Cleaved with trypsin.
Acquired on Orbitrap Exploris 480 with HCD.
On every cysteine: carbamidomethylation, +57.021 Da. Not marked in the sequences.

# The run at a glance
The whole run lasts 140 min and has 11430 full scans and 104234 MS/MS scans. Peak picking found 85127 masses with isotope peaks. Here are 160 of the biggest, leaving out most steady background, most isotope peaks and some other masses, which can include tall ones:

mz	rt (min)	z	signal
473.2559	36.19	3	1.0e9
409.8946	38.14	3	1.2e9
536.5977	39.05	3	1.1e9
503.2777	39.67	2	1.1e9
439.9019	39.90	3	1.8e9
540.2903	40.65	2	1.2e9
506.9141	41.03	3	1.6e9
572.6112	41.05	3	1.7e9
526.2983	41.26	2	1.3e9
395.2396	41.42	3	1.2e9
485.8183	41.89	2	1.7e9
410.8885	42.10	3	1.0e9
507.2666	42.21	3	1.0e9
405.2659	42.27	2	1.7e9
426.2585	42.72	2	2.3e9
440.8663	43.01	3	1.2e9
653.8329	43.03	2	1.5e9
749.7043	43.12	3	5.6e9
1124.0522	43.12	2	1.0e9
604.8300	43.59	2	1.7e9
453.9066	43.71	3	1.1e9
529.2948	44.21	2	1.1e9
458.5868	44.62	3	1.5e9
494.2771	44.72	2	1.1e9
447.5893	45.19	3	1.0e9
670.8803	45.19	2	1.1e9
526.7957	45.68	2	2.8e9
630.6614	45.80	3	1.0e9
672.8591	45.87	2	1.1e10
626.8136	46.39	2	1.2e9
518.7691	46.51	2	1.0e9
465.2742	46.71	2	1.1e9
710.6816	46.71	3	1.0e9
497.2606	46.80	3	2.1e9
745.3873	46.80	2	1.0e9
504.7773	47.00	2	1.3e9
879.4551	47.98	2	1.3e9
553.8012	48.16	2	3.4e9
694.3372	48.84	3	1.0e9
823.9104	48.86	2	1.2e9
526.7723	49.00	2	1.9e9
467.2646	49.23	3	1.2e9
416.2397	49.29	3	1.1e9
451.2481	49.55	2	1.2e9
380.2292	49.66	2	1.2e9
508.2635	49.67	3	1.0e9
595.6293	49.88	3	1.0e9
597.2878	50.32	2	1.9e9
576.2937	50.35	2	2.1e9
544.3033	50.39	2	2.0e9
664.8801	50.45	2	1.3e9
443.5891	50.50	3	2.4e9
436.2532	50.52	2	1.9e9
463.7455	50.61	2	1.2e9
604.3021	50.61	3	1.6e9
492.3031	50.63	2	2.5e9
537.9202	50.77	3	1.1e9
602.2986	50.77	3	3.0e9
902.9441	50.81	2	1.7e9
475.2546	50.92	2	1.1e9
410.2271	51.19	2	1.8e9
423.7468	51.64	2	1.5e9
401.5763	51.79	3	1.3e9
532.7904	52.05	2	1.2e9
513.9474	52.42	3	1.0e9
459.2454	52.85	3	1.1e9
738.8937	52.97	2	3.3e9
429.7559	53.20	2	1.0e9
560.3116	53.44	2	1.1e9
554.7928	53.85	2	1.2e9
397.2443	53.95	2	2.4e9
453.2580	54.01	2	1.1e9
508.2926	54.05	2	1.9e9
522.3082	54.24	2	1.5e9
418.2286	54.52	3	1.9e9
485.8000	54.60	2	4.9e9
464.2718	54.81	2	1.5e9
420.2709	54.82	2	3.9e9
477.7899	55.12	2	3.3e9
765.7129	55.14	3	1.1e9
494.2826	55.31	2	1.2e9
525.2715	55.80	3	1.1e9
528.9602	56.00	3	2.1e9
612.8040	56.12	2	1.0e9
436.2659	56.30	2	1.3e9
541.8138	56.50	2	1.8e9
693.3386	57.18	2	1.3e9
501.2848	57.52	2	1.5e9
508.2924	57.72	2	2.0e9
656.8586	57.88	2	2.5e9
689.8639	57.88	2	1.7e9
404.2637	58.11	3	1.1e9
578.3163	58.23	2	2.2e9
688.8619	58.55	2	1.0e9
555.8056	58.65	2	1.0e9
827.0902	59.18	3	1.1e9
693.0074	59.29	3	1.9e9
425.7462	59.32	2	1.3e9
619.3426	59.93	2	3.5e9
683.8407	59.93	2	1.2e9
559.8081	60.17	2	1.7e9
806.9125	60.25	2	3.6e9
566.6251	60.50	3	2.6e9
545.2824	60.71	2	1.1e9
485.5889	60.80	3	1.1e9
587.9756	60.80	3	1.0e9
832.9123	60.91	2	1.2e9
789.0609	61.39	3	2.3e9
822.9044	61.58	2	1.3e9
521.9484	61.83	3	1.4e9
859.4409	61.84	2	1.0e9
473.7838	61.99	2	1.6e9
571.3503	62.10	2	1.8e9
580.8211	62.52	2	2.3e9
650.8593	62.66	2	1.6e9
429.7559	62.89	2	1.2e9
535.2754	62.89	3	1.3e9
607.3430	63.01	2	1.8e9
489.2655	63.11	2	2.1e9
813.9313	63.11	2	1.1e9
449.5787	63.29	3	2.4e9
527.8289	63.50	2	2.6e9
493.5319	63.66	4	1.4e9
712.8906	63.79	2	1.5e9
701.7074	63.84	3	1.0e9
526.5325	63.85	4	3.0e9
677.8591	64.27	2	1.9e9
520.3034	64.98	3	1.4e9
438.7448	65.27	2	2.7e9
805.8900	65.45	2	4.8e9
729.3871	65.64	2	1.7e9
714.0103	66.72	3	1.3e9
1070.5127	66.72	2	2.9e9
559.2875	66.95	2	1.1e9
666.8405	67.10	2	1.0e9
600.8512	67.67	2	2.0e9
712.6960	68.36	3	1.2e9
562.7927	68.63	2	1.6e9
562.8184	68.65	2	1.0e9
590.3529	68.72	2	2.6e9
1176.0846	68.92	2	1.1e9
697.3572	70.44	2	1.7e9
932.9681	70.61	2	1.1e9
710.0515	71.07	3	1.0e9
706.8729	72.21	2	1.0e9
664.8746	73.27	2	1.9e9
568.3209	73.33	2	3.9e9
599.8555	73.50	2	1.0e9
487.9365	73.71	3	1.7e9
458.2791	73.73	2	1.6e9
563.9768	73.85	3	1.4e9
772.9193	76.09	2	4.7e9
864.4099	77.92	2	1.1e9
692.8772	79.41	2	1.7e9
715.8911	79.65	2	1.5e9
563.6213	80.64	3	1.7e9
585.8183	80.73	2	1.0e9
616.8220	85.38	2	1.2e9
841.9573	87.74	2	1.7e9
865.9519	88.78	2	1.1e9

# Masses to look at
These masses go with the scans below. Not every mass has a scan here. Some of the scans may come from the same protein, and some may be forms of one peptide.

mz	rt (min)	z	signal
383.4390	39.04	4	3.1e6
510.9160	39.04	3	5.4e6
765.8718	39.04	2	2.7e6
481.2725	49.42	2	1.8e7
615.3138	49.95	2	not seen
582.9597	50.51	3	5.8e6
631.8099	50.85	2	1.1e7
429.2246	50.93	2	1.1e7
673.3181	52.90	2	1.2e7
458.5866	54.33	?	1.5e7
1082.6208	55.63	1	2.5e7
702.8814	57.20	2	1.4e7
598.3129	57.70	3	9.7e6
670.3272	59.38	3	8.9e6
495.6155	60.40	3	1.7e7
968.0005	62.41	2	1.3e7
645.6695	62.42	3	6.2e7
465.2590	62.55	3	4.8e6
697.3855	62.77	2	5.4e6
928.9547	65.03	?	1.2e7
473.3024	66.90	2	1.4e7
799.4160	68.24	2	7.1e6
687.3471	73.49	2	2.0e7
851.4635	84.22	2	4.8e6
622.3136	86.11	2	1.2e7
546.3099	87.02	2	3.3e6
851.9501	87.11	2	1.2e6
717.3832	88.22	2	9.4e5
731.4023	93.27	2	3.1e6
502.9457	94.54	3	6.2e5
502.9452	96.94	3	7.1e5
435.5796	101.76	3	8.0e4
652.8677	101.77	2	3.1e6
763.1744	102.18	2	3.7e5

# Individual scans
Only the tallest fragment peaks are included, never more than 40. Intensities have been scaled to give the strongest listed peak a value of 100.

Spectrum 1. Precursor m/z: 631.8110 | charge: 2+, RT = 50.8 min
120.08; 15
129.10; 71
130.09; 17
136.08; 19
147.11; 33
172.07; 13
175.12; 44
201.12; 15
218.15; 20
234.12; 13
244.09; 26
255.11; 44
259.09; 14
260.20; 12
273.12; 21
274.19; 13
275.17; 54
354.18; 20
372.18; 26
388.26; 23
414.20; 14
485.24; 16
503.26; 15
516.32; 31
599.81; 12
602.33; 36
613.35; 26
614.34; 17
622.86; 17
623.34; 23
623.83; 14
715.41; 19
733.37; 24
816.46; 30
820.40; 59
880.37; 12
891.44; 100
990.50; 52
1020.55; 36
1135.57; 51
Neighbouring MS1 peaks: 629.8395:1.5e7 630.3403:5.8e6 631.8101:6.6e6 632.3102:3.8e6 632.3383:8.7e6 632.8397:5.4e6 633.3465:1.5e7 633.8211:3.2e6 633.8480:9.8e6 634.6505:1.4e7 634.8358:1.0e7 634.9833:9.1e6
Interpreted peaks:
* 175.12 = y1 +R
* 503.26 = y4 +EQA
* 602.33 = y5 +V
* 733.37 = y6 +M
* 820.40 = y7 +S
* 891.44 = y8 +A
* 990.50 = y9 +V
* 172.07 = b2 +NG
* 273.12 = b3 +T
* 255.11 = b3-H2O
* 354.18 = b4-H2O
Peptide candidates:
1) NGTVASMVEQAR | 99%
Source protein: tRNA (N(6)-L-threonylcarbamoyladenosine(37)-C(2))-methylthiotransferase MtaB (DWZ95_21560, A0A415MX73, Bacteroides intestinalis)
Likely co-fragmented peptide: KDGFTLAQEVR (2+), giving y2 274.19, y6 715.41, y7 816.46, y9 1020.55, y10 1135.57

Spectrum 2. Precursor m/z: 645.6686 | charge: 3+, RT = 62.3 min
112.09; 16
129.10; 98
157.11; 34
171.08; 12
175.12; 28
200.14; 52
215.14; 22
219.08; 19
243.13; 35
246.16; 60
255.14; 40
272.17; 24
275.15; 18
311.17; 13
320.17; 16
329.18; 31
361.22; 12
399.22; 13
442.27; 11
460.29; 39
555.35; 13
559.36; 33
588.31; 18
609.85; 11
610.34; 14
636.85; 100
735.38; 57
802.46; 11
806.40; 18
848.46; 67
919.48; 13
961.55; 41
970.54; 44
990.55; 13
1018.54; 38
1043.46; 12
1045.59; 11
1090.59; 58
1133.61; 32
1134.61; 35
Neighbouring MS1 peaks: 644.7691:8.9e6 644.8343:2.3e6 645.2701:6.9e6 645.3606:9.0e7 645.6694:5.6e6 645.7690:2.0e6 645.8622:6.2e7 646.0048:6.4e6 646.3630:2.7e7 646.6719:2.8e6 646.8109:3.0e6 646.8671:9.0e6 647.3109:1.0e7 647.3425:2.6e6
Interpreted peaks:
* 175.12 = y1 +R
* 361.22 = y3 +SV
* 460.29 = y4 +V
* 559.36 = y5 +V
* 243.13 = b2 +IE
* 157.11 = y1-H2O
* 215.14 = a2
* 112.09 = imm R-NH3
Peptide candidates:
1) IEVPHNDTLDNQVVSVR | 90%
Source protein: tRNA (N(6)-L-threonylcarbamoyladenosine(37)-C(2))-methylthiotransferase MtaB (DWZ95_21560, A0A415MX73, Bacteroides intestinalis)
Likely co-fragmented peptide: RYPAFGNLVPR (2+), giving y2 272.17, b2 320.17, y7 802.46, b7 806.40, b8 919.48, y9 970.54, b9 1018.54, y10 1133.61

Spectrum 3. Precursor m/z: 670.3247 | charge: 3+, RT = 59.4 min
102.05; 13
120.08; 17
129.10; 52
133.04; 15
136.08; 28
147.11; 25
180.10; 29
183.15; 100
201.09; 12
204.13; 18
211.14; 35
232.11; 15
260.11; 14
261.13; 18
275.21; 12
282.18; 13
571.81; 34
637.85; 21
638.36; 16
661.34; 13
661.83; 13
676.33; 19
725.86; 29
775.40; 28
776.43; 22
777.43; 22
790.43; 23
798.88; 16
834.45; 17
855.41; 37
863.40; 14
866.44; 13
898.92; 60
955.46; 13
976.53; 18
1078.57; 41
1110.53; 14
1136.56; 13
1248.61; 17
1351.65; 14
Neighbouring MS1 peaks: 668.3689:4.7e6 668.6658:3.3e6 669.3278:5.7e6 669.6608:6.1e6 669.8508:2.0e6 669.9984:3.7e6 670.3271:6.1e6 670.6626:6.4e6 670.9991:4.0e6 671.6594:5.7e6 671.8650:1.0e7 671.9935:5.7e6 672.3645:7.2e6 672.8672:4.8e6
Interpreted peaks:
* 147.11 = y1 +K
* 275.21 = y2 +K
* 790.43 = y7
* 976.53 = y9 +SV
* 1136.56 = y10 +C
* 1351.65 = y12 +NT
* 676.33 = y12^2
* 725.86 = y13^2 +V
* 775.40 = y14^2 +V
* 855.41 = y15^2 +C
* 129.10 = y1-H2O
* 102.05 = imm E
* 133.04 = imm C(cam)
Peptide candidates:
1) ADICVVNTCSVTEVADKK | 99%
Source protein: tRNA (N(6)-L-threonylcarbamoyladenosine(37)-C(2))-methylthiotransferase MtaB (DWZ95_21560, A0A415MX73, Bacteroides intestinalis)

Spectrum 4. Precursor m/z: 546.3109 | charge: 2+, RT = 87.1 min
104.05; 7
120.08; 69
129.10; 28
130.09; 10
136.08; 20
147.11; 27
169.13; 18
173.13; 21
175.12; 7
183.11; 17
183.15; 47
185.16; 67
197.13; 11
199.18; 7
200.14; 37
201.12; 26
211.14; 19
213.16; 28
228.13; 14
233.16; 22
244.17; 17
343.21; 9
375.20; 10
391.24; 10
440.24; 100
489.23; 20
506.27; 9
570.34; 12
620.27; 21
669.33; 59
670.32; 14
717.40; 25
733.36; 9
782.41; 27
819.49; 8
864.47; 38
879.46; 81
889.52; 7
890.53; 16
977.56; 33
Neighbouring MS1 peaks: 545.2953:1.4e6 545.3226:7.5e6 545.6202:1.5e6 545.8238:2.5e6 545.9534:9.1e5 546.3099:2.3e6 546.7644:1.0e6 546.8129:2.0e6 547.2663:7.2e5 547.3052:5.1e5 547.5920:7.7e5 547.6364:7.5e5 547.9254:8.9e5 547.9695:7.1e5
Interpreted peaks:
* 147.11 = y1 +K
* 391.24 = y3 +MI
* 506.27 = y4 +D
* 669.33 = y5 +Y
* 782.41 = y6 +I
* 879.46 = y7 +P
* 440.24 = y7^2
* 213.16 = b2 +VL
* 129.10 = y1-H2O
* 130.09 = y1-NH3
* 489.23 = y4-NH3
* 185.16 = a2
* 183.15 = internal-LP-CO
* 211.14 = internal-LP
* 620.27 = internal-PIYDM
* 733.36 = internal-PIYDMI
* 104.05 = imm M
* 136.08 = imm Y
Peptide candidates:
1) VLPIYDMIK | 99%
Source protein: MACPF domain-containing protein (DWX27_14115, A0AAQ0LNF1, Bacteroides intestinalis)

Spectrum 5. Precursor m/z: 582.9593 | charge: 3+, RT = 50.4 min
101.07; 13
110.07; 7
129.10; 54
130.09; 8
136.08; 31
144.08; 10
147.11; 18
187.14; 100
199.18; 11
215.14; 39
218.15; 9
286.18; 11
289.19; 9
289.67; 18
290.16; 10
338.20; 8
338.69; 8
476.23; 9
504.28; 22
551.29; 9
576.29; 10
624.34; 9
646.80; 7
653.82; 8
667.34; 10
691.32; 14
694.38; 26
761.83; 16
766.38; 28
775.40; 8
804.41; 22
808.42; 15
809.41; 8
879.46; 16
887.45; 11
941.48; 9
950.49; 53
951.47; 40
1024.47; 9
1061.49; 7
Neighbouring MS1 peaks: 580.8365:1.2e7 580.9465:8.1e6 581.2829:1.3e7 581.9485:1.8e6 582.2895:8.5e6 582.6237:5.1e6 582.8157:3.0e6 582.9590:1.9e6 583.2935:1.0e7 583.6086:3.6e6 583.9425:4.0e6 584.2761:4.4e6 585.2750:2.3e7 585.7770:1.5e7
Interpreted peaks:
* 941.48 = y8
* 653.82 = y11^2 +PMH
* 766.38 = y14^2 +PGA
* 110.07 = imm H
* 136.08 = imm Y
Peptide candidates:
1) SKPGAPMHGFTANYIR | 60%
2) KKWMFSAMLDNTFK | 15%
Source protein: tRNA (N(6)-L-threonylcarbamoyladenosine(37)-C(2))-methylthiotransferase MtaB (DWZ95_21560, A0A415MX73, Bacteroides intestinalis), if the peptide is right
Likely co-fragmented peptide: TLAANPSYSIK (2+), giving y1 147.11, b2 215.14, b3 286.18, y6 694.38, y7 808.42, y8 879.46, y9 950.49

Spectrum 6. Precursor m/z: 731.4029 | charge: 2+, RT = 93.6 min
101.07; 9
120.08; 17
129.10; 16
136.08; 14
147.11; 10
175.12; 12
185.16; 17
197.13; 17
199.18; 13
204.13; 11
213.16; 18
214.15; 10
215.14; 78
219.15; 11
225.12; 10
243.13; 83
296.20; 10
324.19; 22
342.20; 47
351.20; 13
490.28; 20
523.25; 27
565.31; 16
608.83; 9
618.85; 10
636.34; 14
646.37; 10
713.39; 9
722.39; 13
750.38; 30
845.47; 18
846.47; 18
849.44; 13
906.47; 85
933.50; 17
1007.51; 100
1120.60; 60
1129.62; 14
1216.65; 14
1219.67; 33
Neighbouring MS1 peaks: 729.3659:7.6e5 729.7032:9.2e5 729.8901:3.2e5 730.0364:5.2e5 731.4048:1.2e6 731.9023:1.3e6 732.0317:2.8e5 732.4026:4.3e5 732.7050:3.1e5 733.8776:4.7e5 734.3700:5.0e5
Interpreted peaks:
* 147.11 = y1 +K
* 204.13 = y2 +G
* 351.20 = y3 +F
* 523.25 = y5 +GD
* 636.34 = y6 +I
* 750.38 = y7 +N
* 849.44 = y8 +V
* 906.47 = y9 +G
* 1007.51 = y10 +T
* 1120.60 = y11 +L
* 1219.67 = y12 +V
* 243.13 = b2 +EI
* 342.20 = b3 +V
* 129.10 = y1-H2O
* 225.12 = b2-H2O
* 324.19 = b3-H2O
* 215.14 = a2
* 722.39 = parent-H2O^2
* 185.16 = internal-IV-CO
* 213.16 = internal-IV
* 120.08 = imm F
Peptide candidates:
1) EIVLTGVNIGDFGK | 99%
Source protein: tRNA (N(6)-L-threonylcarbamoyladenosine(37)-C(2))-methylthiotransferase MtaB (DWZ95_21560, A0A415MX73, Bacteroides intestinalis)

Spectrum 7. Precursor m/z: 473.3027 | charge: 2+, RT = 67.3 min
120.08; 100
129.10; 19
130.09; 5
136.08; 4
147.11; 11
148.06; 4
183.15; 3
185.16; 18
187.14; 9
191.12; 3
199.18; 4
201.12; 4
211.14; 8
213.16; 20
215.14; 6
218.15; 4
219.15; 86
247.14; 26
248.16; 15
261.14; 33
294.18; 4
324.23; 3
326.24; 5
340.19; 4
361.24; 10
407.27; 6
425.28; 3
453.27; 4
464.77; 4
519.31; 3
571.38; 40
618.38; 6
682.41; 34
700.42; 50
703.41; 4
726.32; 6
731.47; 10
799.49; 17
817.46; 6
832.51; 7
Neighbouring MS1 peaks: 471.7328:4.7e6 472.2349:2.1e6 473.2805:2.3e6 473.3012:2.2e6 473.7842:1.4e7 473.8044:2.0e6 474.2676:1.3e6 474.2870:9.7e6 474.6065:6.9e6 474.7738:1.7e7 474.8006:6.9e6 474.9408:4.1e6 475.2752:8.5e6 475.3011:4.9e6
Interpreted peaks:
* 147.11 = y1 +K
* 248.16 = y2 +T
* 361.24 = y3 +L
* 519.31 = y5 +SA
* 618.38 = y6 +V
* 731.47 = y7 +L
* 832.51 = y8 +T
* 215.14 = b2 +IT
* 799.49 = b8
* 129.10 = y1-H2O
* 130.09 = y1-NH3
* 187.14 = a2
Peptide candidates:
1) ITLVSALTK | 99%
Source protein: MACPF domain-containing protein (DWX27_14115, A0AAQ0LNF1, Bacteroides intestinalis)

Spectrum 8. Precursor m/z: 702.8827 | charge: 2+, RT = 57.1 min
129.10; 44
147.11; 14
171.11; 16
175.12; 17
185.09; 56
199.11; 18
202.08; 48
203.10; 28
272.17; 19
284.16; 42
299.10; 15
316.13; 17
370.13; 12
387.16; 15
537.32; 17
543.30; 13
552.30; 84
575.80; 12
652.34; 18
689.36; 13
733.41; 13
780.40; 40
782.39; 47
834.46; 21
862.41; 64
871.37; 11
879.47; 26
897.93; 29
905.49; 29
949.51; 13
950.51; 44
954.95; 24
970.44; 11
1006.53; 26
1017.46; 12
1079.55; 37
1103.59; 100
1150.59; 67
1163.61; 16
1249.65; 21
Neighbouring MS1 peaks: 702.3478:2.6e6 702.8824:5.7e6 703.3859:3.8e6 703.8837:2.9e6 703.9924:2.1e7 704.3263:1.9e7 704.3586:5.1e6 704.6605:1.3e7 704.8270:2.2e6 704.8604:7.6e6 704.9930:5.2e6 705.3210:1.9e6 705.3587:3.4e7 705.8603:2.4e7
Interpreted peaks:
* 147.11 = y1 +K
* 733.41 = y7
* 834.46 = y8 +T
* 905.49 = y9 +A
* 1103.59 = y11 +PT
* 552.30 = y11^2
* 203.10 = b2 +TT
* 129.10 = y1-H2O
* 543.30 = y11-H2O^2
* 185.09 = b2-H2O
* 284.16 = b3-H2O
Peptide candidates:
1) TTVPTATSATDIVK | 99%
Source protein: MACPF domain-containing protein (DWX27_14115, A0AAQ0LNF1, Bacteroides intestinalis)

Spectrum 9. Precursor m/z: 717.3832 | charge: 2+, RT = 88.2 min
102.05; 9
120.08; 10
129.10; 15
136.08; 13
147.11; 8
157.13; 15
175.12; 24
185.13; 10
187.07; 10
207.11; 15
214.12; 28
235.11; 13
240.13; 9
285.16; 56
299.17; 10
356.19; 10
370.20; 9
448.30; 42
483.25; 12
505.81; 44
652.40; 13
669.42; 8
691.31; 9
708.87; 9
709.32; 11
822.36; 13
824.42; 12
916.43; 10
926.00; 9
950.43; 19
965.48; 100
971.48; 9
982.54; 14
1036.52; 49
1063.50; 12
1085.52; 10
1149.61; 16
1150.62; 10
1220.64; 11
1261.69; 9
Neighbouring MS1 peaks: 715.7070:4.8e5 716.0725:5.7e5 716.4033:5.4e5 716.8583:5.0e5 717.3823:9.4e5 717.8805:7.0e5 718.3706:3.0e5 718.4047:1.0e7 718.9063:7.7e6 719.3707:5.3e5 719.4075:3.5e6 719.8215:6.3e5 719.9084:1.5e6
Interpreted peaks:
* 175.12 = y1 +R
* 965.48 = y8
* 483.25 = y8^2
* 1036.52 = y9 +A
* 1149.61 = y10 +I
* 1220.64 = y11 +A
* 214.12 = b2 +VN
* 285.16 = b3 +A
* 708.87 = parent-NH3^2
* 157.13 = internal-AI-CO
* 185.13 = internal-AI
* 299.17 = internal-NAI
* 120.08 = imm F
Peptide candidates:
1) VNAIAPGFFLNDR | 90%
Source protein: SDR family NAD(P)-dependent oxidoreductase (DWZ32_11760, A0AB37MCT1, Bacteroides intestinalis)

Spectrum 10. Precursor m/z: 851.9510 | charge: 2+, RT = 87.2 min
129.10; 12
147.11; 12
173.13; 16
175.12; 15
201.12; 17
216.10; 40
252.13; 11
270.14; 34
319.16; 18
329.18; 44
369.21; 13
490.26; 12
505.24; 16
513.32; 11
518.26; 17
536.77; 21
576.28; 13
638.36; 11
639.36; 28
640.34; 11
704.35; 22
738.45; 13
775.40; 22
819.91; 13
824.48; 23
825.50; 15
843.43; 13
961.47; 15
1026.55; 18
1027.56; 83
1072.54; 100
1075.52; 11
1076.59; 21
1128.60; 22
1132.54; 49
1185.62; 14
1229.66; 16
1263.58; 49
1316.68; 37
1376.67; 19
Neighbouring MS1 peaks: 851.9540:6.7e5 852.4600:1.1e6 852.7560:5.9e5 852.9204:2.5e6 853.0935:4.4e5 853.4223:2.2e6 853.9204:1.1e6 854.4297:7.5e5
Interpreted peaks:
* 147.11 = y1 +K
* 319.16 = y3 +N(deam)G
* 505.24 = y4 +W
* 576.28 = y5 +A
* 1027.56 = y9
* 1128.60 = y10 +T
* 1229.66 = y11 +T
* 1316.68 = y12 +S
* 201.12 = b2 +LS
* 129.10 = y1-H2O
* 270.14 = b3-H2O
* 369.21 = b4-H2O
* 173.13 = a2
Peptide candidates:
1) LSSVSTTPLLQAWN(deam)GK | 95%
Source protein: MACPF domain-containing protein (DWX27_14115, A0AAQ0LNF1, Bacteroides intestinalis)

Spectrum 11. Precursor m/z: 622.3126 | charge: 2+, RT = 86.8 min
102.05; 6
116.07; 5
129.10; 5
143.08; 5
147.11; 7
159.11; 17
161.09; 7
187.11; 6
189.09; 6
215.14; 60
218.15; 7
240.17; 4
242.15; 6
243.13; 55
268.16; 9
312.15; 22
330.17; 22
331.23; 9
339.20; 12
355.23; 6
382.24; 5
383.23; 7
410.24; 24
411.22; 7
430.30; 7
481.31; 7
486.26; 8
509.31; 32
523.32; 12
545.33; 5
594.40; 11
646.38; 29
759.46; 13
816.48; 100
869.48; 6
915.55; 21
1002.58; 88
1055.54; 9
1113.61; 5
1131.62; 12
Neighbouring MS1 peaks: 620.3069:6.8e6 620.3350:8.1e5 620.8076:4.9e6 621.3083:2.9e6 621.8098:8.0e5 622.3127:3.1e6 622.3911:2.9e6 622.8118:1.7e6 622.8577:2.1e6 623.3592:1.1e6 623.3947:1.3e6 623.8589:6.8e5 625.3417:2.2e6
Interpreted peaks:
* 147.11 = y1 +K
* 869.48 = y7
* 1055.54 = y9 +GE
* 189.09 = b2 +ST
* 129.10 = y1-H2O
* 161.09 = a2
* 102.05 = imm E
Peptide candidates:
1) STGETFFDLVK | 90%
Source protein: tRNA (N(6)-L-threonylcarbamoyladenosine(37)-C(2))-methylthiotransferase MtaB (DWZ95_21560, A0A415MX73, Bacteroides intestinalis)

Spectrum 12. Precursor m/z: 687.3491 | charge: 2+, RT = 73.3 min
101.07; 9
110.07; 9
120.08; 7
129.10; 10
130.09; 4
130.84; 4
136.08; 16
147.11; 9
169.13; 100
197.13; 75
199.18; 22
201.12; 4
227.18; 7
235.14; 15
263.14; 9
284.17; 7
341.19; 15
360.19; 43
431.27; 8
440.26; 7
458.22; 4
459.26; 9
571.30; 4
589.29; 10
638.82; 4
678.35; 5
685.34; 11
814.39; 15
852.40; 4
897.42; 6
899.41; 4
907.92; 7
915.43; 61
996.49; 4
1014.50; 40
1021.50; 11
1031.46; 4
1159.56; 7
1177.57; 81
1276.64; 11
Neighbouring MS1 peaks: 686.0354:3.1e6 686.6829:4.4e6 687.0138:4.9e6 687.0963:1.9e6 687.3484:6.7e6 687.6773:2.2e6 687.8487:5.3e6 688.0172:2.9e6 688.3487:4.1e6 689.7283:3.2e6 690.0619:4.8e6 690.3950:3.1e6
Interpreted peaks: -
Peptide candidates: unassigned

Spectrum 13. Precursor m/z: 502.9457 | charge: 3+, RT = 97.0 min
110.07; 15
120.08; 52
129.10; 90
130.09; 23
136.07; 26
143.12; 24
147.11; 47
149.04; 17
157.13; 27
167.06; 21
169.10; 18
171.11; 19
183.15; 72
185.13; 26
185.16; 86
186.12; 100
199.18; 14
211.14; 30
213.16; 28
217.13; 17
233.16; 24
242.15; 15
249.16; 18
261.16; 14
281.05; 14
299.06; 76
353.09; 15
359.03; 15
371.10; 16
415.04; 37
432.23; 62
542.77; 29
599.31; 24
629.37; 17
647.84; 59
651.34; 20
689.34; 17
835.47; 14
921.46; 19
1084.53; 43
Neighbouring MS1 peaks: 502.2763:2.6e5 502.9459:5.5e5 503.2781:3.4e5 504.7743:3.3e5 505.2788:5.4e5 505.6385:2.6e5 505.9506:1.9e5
Against scan 4, the neutral mass is about 415.21 Da heavier. Recurring here: scan 4's b2 and y1. Moved by the same mass, divided by the ion's charge: scan 4's y4 to 921.46 (y8 here), y5 to 1084.53 (y9 here), y7^2 to 647.84 (y11^2 here).
Interpreted peaks:
* 147.11 = y1 +K
* 921.46 = y8
* 1084.53 = y9 +Y
* 542.77 = y9^2
* 599.31 = y10^2 +I
* 647.84 = y11^2 +P
* 432.23 = y11^3
* 213.16 = b2 +VL
* 129.10 = y1-H2O
* 130.09 = y1-NH3
* 185.16 = a2
* 136.07 = imm Y
Peptide candidates:
1) VLPIYDMIKDATK | 90%
Source protein: MACPF domain-containing protein (DWX27_14115, A0AAQ0LNF1, Bacteroides intestinalis)

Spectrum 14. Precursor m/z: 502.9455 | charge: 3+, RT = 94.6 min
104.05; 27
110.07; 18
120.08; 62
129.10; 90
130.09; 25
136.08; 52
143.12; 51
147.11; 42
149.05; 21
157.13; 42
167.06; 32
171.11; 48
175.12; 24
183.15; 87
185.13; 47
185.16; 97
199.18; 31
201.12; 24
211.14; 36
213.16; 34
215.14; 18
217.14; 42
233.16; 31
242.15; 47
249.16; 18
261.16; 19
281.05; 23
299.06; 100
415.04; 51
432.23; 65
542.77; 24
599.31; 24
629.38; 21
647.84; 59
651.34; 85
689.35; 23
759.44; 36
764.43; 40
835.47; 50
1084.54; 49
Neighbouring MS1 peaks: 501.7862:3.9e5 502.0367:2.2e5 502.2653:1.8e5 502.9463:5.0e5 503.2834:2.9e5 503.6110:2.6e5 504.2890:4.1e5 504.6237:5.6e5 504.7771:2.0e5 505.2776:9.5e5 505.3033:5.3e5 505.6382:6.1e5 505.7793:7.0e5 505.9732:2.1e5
Same precursor as scan 13, but 2 min earlier. Shared peaks include scan 13's b2, y1, y9, y9^2, y10^2, y11^2 and y11^3.
Interpreted peaks:
* 147.11 = y1 +K
* 1084.54 = y9
* 542.77 = y9^2
* 599.31 = y10^2 +I
* 647.84 = y11^2 +P
* 432.23 = y11^3
* 213.16 = b2 +VL
* 129.10 = y1-H2O
* 130.09 = y1-NH3
* 185.16 = a2
* 104.05 = imm M
* 136.08 = imm Y
Peptide candidates:
1) VLPIYDMIKDATK | 90%
Source protein: MACPF domain-containing protein (DWX27_14115, A0AAQ0LNF1, Bacteroides intestinalis)

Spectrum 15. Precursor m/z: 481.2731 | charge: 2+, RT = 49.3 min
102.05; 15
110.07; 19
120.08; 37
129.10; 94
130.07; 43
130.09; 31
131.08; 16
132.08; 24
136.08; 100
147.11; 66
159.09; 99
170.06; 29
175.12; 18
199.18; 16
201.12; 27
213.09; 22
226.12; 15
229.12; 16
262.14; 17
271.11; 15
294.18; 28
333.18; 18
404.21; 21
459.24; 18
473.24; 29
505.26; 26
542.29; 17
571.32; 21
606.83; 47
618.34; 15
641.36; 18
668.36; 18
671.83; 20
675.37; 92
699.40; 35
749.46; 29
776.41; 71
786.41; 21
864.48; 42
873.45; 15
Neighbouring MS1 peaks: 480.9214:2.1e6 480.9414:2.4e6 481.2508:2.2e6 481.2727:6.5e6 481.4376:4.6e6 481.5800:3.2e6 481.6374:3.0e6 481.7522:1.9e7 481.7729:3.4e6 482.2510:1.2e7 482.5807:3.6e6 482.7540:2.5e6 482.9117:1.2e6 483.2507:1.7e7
Interpreted peaks:
* 147.11 = y1 +K
* 294.18 = y2 +F
* 749.46 = y6
* 864.48 = y7 +D
* 213.09 = b2 +PD
* 668.36 = b6
* 129.10 = y1-H2O
* 130.09 = y1-NH3
* 102.05 = imm E
* 120.08 = imm F
Peptide candidates:
1) PDKEVVFK | 98%
Source protein: MACPF domain-containing protein (DWX27_14115, A0AAQ0LNF1, Bacteroides intestinalis)

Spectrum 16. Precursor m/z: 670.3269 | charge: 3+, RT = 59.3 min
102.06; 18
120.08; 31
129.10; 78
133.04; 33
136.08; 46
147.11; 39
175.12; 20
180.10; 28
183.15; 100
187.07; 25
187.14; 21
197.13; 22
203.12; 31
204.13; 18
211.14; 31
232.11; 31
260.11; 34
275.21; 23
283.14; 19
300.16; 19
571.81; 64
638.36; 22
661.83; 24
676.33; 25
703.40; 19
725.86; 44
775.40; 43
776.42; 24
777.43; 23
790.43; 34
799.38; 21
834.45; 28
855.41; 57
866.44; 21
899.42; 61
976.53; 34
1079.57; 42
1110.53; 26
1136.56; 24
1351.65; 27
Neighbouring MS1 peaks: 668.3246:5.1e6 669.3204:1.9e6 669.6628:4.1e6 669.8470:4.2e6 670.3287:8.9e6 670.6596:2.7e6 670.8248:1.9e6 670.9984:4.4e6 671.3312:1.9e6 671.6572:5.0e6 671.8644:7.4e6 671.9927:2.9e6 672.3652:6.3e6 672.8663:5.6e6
Same precursor as scan 3 and at about the same time. The peaks in common include scan 3's y7, y9, y10, y12, y12^2, y13^2, y14^2 and y15^2.
Interpreted peaks:
* 147.11 = y1 +K
* 275.21 = y2 +K
* 790.43 = y7
* 976.53 = y9 +SV
* 1136.56 = y10 +C
* 1351.65 = y12 +NT
* 676.33 = y12^2
* 725.86 = y13^2 +V
* 775.40 = y14^2 +V
* 855.41 = y15^2 +C
* 187.07 = b2 +AD
* 300.16 = b3 +I
* 129.10 = y1-H2O
* 102.06 = imm E
* 133.04 = imm C(cam)
Peptide candidates:
1) ADICVVNTCSVTEVADKK | 99%
Source protein: tRNA (N(6)-L-threonylcarbamoyladenosine(37)-C(2))-methylthiotransferase MtaB (DWZ95_21560, A0A415MX73, Bacteroides intestinalis)

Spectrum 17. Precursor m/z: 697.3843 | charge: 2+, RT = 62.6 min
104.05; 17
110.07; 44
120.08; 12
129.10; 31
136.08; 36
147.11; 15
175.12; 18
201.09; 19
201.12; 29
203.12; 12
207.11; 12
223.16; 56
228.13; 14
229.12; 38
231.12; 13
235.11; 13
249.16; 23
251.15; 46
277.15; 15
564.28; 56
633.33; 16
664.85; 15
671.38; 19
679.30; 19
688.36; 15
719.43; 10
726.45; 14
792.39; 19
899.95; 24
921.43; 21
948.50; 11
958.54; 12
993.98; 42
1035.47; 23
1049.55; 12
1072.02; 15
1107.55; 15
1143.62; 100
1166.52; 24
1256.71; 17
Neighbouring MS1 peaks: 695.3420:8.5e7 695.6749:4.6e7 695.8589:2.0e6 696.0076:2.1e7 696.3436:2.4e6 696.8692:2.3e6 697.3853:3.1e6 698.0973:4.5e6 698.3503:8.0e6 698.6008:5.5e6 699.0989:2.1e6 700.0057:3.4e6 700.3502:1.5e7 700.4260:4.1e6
Interpreted peaks:
* 175.12 = y1 +R
* 726.45 = y6
* 958.54 = y8 +TM
* 1143.62 = y10 +GQ
* 1256.71 = y11 +I
* 251.15 = b2 +HI
* 223.16 = a2
* 104.05 = imm M
* 110.07 = imm H
Peptide candidates:
1) HIGQTMPVLLER | 90%
Source protein: tRNA (N(6)-L-threonylcarbamoyladenosine(37)-C(2))-methylthiotransferase MtaB (DWZ95_21560, A0A415MX73, Bacteroides intestinalis)
Likely co-fragmented peptide: VEMNELDPEYR (2+), giving b2 229.12, y4 564.28, y6 792.39, y7 921.43, y8 1035.47, y9 1166.52

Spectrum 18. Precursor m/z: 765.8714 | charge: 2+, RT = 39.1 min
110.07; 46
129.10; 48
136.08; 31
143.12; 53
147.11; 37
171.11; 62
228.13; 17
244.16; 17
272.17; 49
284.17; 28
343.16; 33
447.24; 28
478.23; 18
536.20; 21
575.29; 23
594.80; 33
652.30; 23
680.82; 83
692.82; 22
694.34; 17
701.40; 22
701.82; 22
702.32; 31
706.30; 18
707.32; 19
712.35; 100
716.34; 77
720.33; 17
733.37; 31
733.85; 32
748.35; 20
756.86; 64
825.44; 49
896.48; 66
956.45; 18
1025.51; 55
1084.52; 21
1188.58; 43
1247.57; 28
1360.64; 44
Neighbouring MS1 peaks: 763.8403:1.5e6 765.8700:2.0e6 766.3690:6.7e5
Interpreted peaks:
* 147.11 = y1 +K
* 284.17 = y2 +H
* 447.24 = y3 +Y
* 575.29 = y4 +Q
* 712.35 = y5 +H
* 825.44 = y6 +I
* 896.48 = y7 +A
* 1025.51 = y8 +E
* 1188.58 = y9 +Y
* 594.80 = y9^2
* 652.30 = y10^2 +D
* 1360.64 = y11 +G
* 680.82 = y11^2
* 716.34 = y12^2 +A
* 171.11 = b2 +VA
* 228.13 = b3 +G
* 343.16 = b4 +D
* 706.30 = b7 +YEA
* 956.45 = b9 +IH
* 1247.57 = b11 +QY
* 692.82 = b12^2 +H
* 129.10 = y1-H2O
* 143.12 = a2
* 756.86 = parent-H2O^2
* 110.07 = imm H
* 136.08 = imm Y
Peptide candidates:
1) VAGDYEAIHQYHK | 99%
Source protein: Glyoxalase family protein (HMPREF2531_05643, A0A139KM82, Bacteroides intestinalis)

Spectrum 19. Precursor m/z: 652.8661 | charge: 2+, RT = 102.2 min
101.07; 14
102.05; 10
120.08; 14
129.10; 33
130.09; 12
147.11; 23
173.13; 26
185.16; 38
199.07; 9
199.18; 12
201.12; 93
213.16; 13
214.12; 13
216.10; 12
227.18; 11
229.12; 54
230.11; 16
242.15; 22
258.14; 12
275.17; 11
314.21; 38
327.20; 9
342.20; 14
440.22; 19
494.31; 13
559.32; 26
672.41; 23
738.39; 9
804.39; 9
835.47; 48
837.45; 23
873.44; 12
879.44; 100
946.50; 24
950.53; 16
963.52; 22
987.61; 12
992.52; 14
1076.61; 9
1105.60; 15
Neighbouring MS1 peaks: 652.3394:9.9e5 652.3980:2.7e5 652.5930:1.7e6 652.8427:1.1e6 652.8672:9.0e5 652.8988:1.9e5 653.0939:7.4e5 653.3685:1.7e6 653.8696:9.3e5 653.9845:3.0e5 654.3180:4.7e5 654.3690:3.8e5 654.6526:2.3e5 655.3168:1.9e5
Interpreted peaks:
* 147.11 = y1 +K
* 275.17 = y2 +Q
* 559.32 = y5 +GNL
* 672.41 = y6 +L
* 835.47 = y7 +Y
* 963.52 = y8 +Q
* 1076.61 = y9 +L
* 229.12 = b2 +DL
* 342.20 = b3 +L
* 129.10 = y1-H2O
* 130.09 = y1-NH3
* 258.14 = y2-NH3
* 946.50 = y8-NH3
* 201.12 = a2
* 314.21 = a3
* 199.18 = internal-LL-CO
* 227.18 = internal-LL
* 242.15 = internal-LQ
* 101.07 = imm Q
Peptide candidates:
1) DLLQYLGNLQK | 99%
Source protein: tRNA (N(6)-L-threonylcarbamoyladenosine(37)-C(2))-methylthiotransferase MtaB (DWZ95_21560, A0A415MX73, Bacteroides intestinalis)

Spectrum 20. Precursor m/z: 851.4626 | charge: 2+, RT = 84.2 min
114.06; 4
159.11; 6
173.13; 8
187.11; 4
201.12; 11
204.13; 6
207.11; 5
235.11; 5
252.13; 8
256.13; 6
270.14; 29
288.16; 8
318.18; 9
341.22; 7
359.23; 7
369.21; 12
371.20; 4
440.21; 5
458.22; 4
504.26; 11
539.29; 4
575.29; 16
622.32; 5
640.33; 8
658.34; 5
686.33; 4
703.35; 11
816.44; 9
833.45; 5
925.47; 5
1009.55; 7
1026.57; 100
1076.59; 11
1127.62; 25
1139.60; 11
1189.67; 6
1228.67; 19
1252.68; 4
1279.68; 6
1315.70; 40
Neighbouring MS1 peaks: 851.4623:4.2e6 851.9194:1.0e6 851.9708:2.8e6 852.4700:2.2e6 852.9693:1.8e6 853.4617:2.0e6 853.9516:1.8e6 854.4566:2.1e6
Relative to scan 10, the neutral mass is about 0.98 Da lighter. The peaks in common include that scan's b2. Moved by the same mass: that scan's y3 to 318.18, y4 to 504.26, y9 to 1026.57, y11 to 1228.67, y12 to 1315.70.
Interpreted peaks:
* 204.13 = y2 +GK
* 318.18 = y3 +N
* 504.26 = y4 +W
* 703.35 = y6 +QA
* 816.44 = y7 +L
* 1026.57 = y9 +PL
* 1228.67 = y11 +TT
* 1315.70 = y12 +S
* 201.12 = b2 +LS
* 288.16 = b3 +S
* 1127.62 = b11
* 187.11 = y2-NH3
* 686.33 = y6-NH3
* 1009.55 = y9-NH3
* 270.14 = b3-H2O
* 369.21 = b4-H2O
* 173.13 = a2
Peptide candidates:
1) LSSVSTTPLLQAWNGK | 99%
Source protein: MACPF domain-containing protein (DWX27_14115, A0AAQ0LNF1, Bacteroides intestinalis)

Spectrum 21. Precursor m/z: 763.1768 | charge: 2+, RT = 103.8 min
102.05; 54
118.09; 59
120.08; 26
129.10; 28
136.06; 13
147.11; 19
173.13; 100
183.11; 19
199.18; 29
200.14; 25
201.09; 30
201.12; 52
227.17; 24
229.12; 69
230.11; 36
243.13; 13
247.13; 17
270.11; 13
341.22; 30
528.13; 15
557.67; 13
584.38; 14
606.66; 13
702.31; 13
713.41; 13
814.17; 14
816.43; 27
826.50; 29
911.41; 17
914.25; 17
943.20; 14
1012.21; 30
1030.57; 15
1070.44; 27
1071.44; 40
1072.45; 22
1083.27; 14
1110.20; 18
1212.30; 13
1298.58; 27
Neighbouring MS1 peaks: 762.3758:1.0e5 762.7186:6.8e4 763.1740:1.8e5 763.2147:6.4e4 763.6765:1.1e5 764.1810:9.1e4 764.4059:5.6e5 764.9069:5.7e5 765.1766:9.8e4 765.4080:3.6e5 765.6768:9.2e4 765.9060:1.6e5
Interpreted peaks: -
Peptide candidates: no reliable match

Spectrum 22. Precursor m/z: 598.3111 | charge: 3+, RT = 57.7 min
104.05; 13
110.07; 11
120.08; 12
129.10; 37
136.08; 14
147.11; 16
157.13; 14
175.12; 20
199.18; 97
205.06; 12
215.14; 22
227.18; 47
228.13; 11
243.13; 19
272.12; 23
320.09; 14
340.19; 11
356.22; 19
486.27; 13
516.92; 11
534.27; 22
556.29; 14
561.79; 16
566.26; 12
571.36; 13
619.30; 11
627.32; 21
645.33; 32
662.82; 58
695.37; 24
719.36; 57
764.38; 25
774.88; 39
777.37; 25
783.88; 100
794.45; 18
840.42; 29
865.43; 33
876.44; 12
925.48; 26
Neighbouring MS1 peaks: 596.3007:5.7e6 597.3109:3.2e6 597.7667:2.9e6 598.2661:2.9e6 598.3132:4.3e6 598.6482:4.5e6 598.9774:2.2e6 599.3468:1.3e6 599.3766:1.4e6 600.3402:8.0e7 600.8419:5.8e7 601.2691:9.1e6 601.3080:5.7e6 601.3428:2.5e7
Interpreted peaks:
* 175.12 = y1 +R
* 556.29 = y4 +FYA
* 627.32 = y5 +A
* 764.38 = y6 +H
* 865.43 = y7 +T
* 561.79 = y9^2 +EK
* 619.30 = y10^2 +D
* 662.82 = y11^2 +S
* 719.36 = y12^2 +L
* 783.88 = y13^2 +E
* 840.42 = y14^2 +L
* 227.18 = b2 +LL
* 356.22 = b3 +E
* 774.88 = y13-H2O^2
* 199.18 = a2
* 215.14 = internal-LE-CO
* 243.13 = internal-LE
* 110.07 = imm H
* 120.08 = imm F
* 136.08 = imm Y
Peptide candidates:
1) LLELSDEKTHAFYAR | 99%
Source protein: tRNA (N(6)-L-threonylcarbamoyladenosine(37)-C(2))-methylthiotransferase MtaB (DWZ95_21560, A0A415MX73, Bacteroides intestinalis)

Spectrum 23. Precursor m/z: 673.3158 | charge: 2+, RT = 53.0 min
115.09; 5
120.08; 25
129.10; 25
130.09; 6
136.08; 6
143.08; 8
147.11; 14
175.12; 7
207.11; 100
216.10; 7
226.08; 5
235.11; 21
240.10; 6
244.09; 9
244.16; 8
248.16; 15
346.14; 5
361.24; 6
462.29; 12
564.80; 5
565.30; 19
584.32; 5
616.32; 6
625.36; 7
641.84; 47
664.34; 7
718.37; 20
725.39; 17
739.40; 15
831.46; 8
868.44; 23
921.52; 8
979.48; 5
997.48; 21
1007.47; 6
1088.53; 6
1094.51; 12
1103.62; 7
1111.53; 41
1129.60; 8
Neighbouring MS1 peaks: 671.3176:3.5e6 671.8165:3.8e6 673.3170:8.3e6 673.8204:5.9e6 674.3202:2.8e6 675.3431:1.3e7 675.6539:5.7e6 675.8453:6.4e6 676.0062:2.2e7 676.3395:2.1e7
Interpreted peaks:
* 147.11 = y1 +K
* 248.16 = y2 +T
* 361.24 = y3 +L
* 462.29 = y4 +T
* 625.36 = y5 +Y
* 739.40 = y6 +N
* 868.44 = y7 +E
* 997.48 = y8 +E
* 1111.53 = y9 +N
* 235.11 = b2 +SF
* 129.10 = y1-H2O
* 130.09 = y1-NH3
* 979.48 = y8-H2O
* 1094.51 = y9-NH3
* 207.11 = a2
* 216.10 = internal-NE-CO
* 226.08 = internal-NE-H2O
* 244.09 = internal-NE
* 120.08 = imm F
* 136.08 = imm Y
Peptide candidates:
1) SFNEENYTLTK | 99%
Source protein: MACPF domain-containing protein (DWX27_14115, A0AAQ0LNF1, Bacteroides intestinalis)

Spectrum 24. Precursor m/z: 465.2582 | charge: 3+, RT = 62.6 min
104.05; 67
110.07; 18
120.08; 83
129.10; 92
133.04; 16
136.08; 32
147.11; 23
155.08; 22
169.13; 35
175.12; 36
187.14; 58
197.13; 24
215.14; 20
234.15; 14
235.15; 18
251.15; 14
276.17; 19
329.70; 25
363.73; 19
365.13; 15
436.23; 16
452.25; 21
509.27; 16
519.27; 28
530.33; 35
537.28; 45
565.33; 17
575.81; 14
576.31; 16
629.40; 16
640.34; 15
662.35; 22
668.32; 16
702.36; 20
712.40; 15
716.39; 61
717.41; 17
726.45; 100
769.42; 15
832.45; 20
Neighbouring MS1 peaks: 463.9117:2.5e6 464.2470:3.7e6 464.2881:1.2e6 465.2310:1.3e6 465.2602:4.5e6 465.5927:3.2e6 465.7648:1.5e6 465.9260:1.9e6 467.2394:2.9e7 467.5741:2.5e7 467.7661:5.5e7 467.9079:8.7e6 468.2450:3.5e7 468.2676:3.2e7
Same neutral mass as scan 17, in a different charge state and at about the same time. Recurring here: that scan's b2, y1 and y6.
Interpreted peaks:
* 175.12 = y1 +R
* 530.33 = y4 +LLE
* 629.40 = y5 +V
* 726.45 = y6 +P
* 363.73 = y6^2
* 251.15 = b2 +HI
* 436.23 = b4 +GQ
* 537.28 = b5 +T
* 668.32 = b6 +M
* 519.27 = b5-H2O
* 104.05 = imm M
* 110.07 = imm H
Peptide candidates:
1) HIGQTMPVLLER | 99%
Source protein: tRNA (N(6)-L-threonylcarbamoyladenosine(37)-C(2))-methylthiotransferase MtaB (DWZ95_21560, A0A415MX73, Bacteroides intestinalis)

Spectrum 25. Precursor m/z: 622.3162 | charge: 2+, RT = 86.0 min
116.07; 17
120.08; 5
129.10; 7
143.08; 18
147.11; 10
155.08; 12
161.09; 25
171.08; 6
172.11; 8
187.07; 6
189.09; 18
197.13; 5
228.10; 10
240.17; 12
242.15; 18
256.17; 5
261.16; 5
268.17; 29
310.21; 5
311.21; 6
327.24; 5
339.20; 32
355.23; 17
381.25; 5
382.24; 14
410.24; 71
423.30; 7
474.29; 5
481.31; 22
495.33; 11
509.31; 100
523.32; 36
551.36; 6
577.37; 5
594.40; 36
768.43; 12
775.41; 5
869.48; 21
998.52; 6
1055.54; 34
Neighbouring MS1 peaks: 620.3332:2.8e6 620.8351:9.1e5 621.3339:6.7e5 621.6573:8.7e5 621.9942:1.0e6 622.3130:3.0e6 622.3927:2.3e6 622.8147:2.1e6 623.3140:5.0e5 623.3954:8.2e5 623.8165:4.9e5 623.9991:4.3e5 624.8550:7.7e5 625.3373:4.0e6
The same precursor as scan 11. The peaks in common include scan 11's b2, y1, y7 and y9.
Interpreted peaks:
* 147.11 = y1 +K
* 474.29 = y4 +DLV
* 768.43 = y6 +FF
* 869.48 = y7 +T
* 998.52 = y8 +E
* 1055.54 = y9 +G
* 189.09 = b2 +ST
* 129.10 = y1-H2O
* 171.08 = b2-H2O
* 228.10 = b3-H2O
* 161.09 = a2
* 120.08 = imm F
Peptide candidates:
1) STGETFFDLVK | 99%
Source protein: tRNA (N(6)-L-threonylcarbamoyladenosine(37)-C(2))-methylthiotransferase MtaB (DWZ95_21560, A0A415MX73, Bacteroides intestinalis)

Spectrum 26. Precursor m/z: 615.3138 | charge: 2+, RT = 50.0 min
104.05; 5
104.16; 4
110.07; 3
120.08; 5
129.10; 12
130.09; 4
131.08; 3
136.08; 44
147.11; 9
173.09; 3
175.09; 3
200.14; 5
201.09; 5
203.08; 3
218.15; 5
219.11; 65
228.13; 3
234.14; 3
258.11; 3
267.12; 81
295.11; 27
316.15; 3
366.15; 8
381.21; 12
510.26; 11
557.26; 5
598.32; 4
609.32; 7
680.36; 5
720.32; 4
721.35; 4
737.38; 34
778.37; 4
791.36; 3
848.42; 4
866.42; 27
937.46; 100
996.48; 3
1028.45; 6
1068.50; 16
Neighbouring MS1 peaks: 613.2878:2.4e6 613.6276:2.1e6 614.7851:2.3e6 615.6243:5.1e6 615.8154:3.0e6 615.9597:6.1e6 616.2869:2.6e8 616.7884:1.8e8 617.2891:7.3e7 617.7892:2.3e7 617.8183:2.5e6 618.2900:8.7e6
Interpreted peaks:
* 147.11 = y1 +K
* 234.14 = y2 +S
* 778.37 = b6
* 996.48 = b8 +FA
* 129.10 = y1-H2O
* 130.09 = y1-NH3
* 120.08 = imm F
* 136.08 = imm Y
Peptide candidates:
1) RYDTELFASK | 90%
Source protein: tRNA (N(6)-L-threonylcarbamoyladenosine(37)-C(2))-methylthiotransferase MtaB (DWZ95_21560, A0A415MX73, Bacteroides intestinalis)
Likely co-fragmented peptide: YMAEGAVEYAK (2+), giving y2 218.15, b2 295.11, b3 366.15, y3 381.21, y4 510.26, y5 609.32, y6 680.36, y7 737.38, y8 866.42, y9 937.46, y10 1068.50

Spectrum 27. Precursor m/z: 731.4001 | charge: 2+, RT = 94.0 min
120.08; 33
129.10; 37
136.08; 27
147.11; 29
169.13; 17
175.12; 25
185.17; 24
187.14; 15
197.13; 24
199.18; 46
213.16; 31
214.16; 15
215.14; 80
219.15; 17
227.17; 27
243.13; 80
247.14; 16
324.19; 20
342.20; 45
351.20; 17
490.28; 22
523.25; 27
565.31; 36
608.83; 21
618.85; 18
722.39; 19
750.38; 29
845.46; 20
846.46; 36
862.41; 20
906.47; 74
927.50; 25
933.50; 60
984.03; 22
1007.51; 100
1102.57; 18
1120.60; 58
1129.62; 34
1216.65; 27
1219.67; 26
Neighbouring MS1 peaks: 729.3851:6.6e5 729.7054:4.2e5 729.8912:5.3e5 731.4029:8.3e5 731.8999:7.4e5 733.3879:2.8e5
Same precursor as scan 6 and at about the same time. Shared peaks include that scan's y1, y3, y5, y7, y9, y10, y11 and y12.
Interpreted peaks:
* 147.11 = y1 +K
* 351.20 = y3 +FG
* 523.25 = y5 +GD
* 750.38 = y7 +NI
* 906.47 = y9 +GV
* 1007.51 = y10 +T
* 1120.60 = y11 +L
* 1219.67 = y12 +V
* 243.13 = b2 +EI
* 342.20 = b3 +V
* 129.10 = y1-H2O
* 324.19 = b3-H2O
* 215.14 = a2
* 722.39 = parent-H2O^2
* 185.17 = internal-IV-CO
* 213.16 = internal-IV
* 120.08 = imm F
Peptide candidates:
1) EIVLTGVNIGDFGK | 99%
Source protein: tRNA (N(6)-L-threonylcarbamoyladenosine(37)-C(2))-methylthiotransferase MtaB (DWZ95_21560, A0A415MX73, Bacteroides intestinalis)

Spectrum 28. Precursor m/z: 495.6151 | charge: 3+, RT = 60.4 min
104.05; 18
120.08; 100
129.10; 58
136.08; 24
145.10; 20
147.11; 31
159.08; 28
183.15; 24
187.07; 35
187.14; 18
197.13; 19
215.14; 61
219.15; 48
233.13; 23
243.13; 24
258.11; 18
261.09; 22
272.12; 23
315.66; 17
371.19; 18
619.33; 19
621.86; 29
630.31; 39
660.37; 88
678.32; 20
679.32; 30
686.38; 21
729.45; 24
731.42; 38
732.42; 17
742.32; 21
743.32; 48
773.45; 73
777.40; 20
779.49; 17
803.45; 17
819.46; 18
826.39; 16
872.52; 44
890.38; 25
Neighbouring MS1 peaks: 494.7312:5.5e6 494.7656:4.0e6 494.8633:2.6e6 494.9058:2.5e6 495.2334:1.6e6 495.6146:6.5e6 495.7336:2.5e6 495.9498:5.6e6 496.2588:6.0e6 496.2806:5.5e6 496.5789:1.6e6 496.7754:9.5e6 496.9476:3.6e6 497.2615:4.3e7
Interpreted peaks:
* 147.11 = y1 +K
* 660.37 = y6
* 773.45 = y7 +L
* 872.52 = y8 +V
* 621.86 = y12^2
* 686.38 = y13^2 +E
* 243.13 = b2 +IE
* 129.10 = y1-H2O
* 215.14 = a2
* 258.11 = internal-GAE
* 272.12 = internal-GVD
Peptide candidates:
1) IEGVDVVLGAEQKK | 90%
Source protein: tRNA (N(6)-L-threonylcarbamoyladenosine(37)-C(2))-methylthiotransferase MtaB (DWZ95_21560, A0A415MX73, Bacteroides intestinalis)

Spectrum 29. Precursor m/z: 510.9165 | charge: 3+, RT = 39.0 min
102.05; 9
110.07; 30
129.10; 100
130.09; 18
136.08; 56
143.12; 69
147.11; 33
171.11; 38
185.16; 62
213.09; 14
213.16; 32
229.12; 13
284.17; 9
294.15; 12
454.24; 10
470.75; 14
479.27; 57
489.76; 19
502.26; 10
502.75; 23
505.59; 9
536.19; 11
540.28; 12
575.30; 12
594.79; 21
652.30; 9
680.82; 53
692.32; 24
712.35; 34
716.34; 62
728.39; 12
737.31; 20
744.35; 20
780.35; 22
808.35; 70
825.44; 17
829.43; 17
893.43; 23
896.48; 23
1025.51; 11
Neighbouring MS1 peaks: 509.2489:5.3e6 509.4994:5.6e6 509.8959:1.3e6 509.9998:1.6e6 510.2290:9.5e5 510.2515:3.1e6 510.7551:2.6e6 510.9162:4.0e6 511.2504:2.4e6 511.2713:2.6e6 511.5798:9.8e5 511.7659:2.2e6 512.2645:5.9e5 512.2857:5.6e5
Same neutral mass as scan 18, at another charge and at about the same time. The peaks in common include that scan's y5, y6, y7, y8, y9^2, y10^2, y11^2 and y12^2.
Interpreted peaks:
* 147.11 = y1 +K
* 575.30 = y4 +QYH
* 712.35 = y5 +H
* 825.44 = y6 +I
* 896.48 = y7 +A
* 1025.51 = y8 +E
* 594.79 = y9^2 +Y
* 652.30 = y10^2 +D
* 680.82 = y11^2 +G
* 716.34 = y12^2 +A
* 171.11 = b2 +VA
* 129.10 = y1-H2O
* 130.09 = y1-NH3
* 143.12 = a2
* 102.05 = imm E
* 110.07 = imm H
* 136.08 = imm Y
Peptide candidates:
1) VAGDYEAIHQYHK | 99%
Source protein: Glyoxalase family protein (HMPREF2531_05643, A0A139KM82, Bacteroides intestinalis)

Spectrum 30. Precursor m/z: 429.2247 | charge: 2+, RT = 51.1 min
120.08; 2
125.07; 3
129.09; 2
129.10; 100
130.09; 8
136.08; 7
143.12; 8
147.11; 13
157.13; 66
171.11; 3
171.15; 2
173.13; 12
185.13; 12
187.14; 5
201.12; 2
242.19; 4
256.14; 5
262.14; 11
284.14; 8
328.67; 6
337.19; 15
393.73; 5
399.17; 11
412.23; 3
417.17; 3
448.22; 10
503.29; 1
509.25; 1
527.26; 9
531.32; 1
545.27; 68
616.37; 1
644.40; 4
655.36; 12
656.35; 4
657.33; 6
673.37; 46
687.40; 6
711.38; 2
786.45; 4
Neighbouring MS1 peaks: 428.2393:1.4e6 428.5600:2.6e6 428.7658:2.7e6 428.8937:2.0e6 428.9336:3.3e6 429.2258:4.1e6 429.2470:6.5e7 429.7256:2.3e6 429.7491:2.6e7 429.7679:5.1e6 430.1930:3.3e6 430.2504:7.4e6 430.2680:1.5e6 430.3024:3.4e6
Interpreted peaks: -
Peptide candidates: none found

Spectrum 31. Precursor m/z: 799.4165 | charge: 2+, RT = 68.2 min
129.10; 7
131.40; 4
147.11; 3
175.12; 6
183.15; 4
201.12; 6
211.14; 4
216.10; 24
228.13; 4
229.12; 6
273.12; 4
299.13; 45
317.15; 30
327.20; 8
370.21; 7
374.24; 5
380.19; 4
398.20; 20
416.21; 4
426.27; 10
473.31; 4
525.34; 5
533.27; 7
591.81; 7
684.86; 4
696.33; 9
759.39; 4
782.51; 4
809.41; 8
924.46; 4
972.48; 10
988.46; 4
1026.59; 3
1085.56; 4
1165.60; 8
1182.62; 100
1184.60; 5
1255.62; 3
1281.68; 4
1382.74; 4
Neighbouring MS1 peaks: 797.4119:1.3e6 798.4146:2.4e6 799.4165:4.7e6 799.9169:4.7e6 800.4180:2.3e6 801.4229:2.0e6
Interpreted peaks:
* 147.11 = y1 +K
* 533.27 = y5
* 696.33 = y6 +Y
* 809.41 = y7 +L
* 972.48 = y8 +Y
* 1085.56 = y9 +L
* 1182.62 = y10 +P
* 591.81 = y10^2
* 1281.68 = y11 +V
* 1382.74 = y12 +T
* 216.10 = b2 +TN
* 317.15 = b3 +T
* 416.21 = b4 +V
* 129.10 = y1-H2O
* 1165.60 = y10-NH3
* 299.13 = b3-H2O
* 398.20 = b4-H2O
* 183.15 = internal-PL-CO
* 201.12 = internal-TV
* 211.14 = internal-PL
Peptide candidates:
1) TNTVPLYLYSNGQK | 99%
Source protein: MACPF domain-containing protein (DWX27_14115, A0AAQ0LNF1, Bacteroides intestinalis)

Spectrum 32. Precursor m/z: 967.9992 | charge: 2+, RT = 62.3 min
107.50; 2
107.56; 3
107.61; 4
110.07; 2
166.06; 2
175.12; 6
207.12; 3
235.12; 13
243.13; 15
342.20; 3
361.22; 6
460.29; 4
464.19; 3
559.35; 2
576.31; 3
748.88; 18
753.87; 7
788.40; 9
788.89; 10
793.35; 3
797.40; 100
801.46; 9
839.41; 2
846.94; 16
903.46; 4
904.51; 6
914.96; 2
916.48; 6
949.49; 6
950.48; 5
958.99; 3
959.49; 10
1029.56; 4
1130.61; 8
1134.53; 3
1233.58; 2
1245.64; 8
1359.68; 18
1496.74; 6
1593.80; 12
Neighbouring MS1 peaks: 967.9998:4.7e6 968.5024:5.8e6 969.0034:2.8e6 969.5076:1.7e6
Same neutral mass as scan 2, in a different charge state and at about the same time. Shared peaks include that scan's b2, y1, y3, y4 and y5.
Interpreted peaks:
* 175.12 = y1 +R
* 361.22 = y3 +SV
* 460.29 = y4 +V
* 559.35 = y5 +V
* 801.46 = y7 +NQ
* 916.48 = y8 +D
* 1029.56 = y9 +L
* 1130.61 = y10 +T
* 1245.64 = y11 +D
* 1359.68 = y12 +N
* 1496.74 = y13 +H
* 748.88 = y13^2
* 1593.80 = y14 +P
* 797.40 = y14^2
* 846.94 = y15^2 +V
* 243.13 = b2 +IE
* 342.20 = b3 +V
* 576.31 = b5 +PH
* 1134.53 = b10
* 788.40 = y14-H2O^2
* 788.89 = y14-NH3^2
* 958.99 = parent-H2O^2
* 959.49 = parent-NH3^2
* 207.12 = internal-PH-CO
* 235.12 = internal-PH
* 464.19 = internal-PHND
* 110.07 = imm H
Peptide candidates:
1) IEVPHNDTLDNQVVSVR | 99%
Source protein: tRNA (N(6)-L-threonylcarbamoyladenosine(37)-C(2))-methylthiotransferase MtaB (DWZ95_21560, A0A415MX73, Bacteroides intestinalis)

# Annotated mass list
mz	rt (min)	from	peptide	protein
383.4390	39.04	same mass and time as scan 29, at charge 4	VAGDYEAIHQYHK	Glyoxalase family protein (A0A139KM82)
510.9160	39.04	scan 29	VAGDYEAIHQYHK	Glyoxalase family protein (A0A139KM82)
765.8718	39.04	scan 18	VAGDYEAIHQYHK	Glyoxalase family protein (A0A139KM82)
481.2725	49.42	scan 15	PDKEVVFK	MACPF domain-containing protein (A0AAQ0LNF1)
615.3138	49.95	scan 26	RYDTELFASK	tRNA (N(6)-L-threonylcarbamoyladenosine(37)-C(2))-methylthiotransferase MtaB (A0A415MX73)
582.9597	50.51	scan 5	SKPGAPMHGFTANYIR (uncertain)	tRNA (N(6)-L-threonylcarbamoyladenosine(37)-C(2))-methylthiotransferase MtaB (A0A415MX73), if the peptide is right
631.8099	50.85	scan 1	NGTVASMVEQAR	tRNA (N(6)-L-threonylcarbamoyladenosine(37)-C(2))-methylthiotransferase MtaB (A0A415MX73)
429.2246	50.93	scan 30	unassigned	-
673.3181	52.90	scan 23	SFNEENYTLTK	MACPF domain-containing protein (A0AAQ0LNF1)
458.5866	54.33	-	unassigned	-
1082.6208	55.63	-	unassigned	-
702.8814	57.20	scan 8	TTVPTATSATDIVK	MACPF domain-containing protein (A0AAQ0LNF1)
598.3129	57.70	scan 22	LLELSDEKTHAFYAR	tRNA (N(6)-L-threonylcarbamoyladenosine(37)-C(2))-methylthiotransferase MtaB (A0A415MX73)
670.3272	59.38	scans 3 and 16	ADICVVNTCSVTEVADKK	tRNA (N(6)-L-threonylcarbamoyladenosine(37)-C(2))-methylthiotransferase MtaB (A0A415MX73)
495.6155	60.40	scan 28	IEGVDVVLGAEQKK	tRNA (N(6)-L-threonylcarbamoyladenosine(37)-C(2))-methylthiotransferase MtaB (A0A415MX73)
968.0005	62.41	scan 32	IEVPHNDTLDNQVVSVR	tRNA (N(6)-L-threonylcarbamoyladenosine(37)-C(2))-methylthiotransferase MtaB (A0A415MX73)
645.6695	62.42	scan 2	IEVPHNDTLDNQVVSVR	tRNA (N(6)-L-threonylcarbamoyladenosine(37)-C(2))-methylthiotransferase MtaB (A0A415MX73)
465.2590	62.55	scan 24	HIGQTMPVLLER	tRNA (N(6)-L-threonylcarbamoyladenosine(37)-C(2))-methylthiotransferase MtaB (A0A415MX73)
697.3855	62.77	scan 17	HIGQTMPVLLER	tRNA (N(6)-L-threonylcarbamoyladenosine(37)-C(2))-methylthiotransferase MtaB (A0A415MX73)
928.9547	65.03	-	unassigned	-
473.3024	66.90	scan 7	ITLVSALTK	MACPF domain-containing protein (A0AAQ0LNF1)
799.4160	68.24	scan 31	TNTVPLYLYSNGQK	MACPF domain-containing protein (A0AAQ0LNF1)
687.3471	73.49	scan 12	unassigned	-
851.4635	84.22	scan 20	LSSVSTTPLLQAWNGK	MACPF domain-containing protein (A0AAQ0LNF1)
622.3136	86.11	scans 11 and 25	STGETFFDLVK	tRNA (N(6)-L-threonylcarbamoyladenosine(37)-C(2))-methylthiotransferase MtaB (A0A415MX73)
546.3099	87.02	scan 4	VLPIYDMIK	MACPF domain-containing protein (A0AAQ0LNF1)
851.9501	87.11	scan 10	LSSVSTTPLLQAWN(deam)GK	MACPF domain-containing protein (A0AAQ0LNF1)
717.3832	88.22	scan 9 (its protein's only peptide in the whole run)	VNAIAPGFFLNDR	SDR family NAD(P)-dependent oxidoreductase (A0AB37MCT1) (rests on one peptide)
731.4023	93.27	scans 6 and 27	EIVLTGVNIGDFGK	tRNA (N(6)-L-threonylcarbamoyladenosine(37)-C(2))-methylthiotransferase MtaB (A0A415MX73)
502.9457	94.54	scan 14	VLPIYDMIKDATK	MACPF domain-containing protein (A0AAQ0LNF1)
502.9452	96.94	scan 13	VLPIYDMIKDATK	MACPF domain-containing protein (A0AAQ0LNF1)
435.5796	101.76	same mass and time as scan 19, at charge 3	DLLQYLGNLQK	tRNA (N(6)-L-threonylcarbamoyladenosine(37)-C(2))-methylthiotransferase MtaB (A0A415MX73)
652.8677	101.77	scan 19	DLLQYLGNLQK	tRNA (N(6)-L-threonylcarbamoyladenosine(37)-C(2))-methylthiotransferase MtaB (A0A415MX73)
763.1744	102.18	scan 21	unassigned	-

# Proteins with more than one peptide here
- Scans 1, 2, 3, 6, 11, 16, 17, 19, 22, 24, 25, 26, 27, 28 and 32: 10 peptides of tRNA (N(6)-L-threonylcarbamoyladenosine(37)-C(2))-methylthiotransferase MtaB (DWZ95_21560, A0A415MX73, Bacteroides intestinalis). These scans cover residues 47-64, 98-122, 177-188, 197-221, 278-287, 363-389 and 406-422 of its 439 residues. Scan 5 may belong here too.
- Scans 4, 7, 8, 10, 13, 14, 15, 20, 23 and 31: 8 peptides of MACPF domain-containing protein (DWX27_14115, A0AAQ0LNF1, Bacteroides intestinalis). These scans cover residues 40-47, 222-244, 298-308, 314-326, 343-358 and 390-403 of its 474 residues.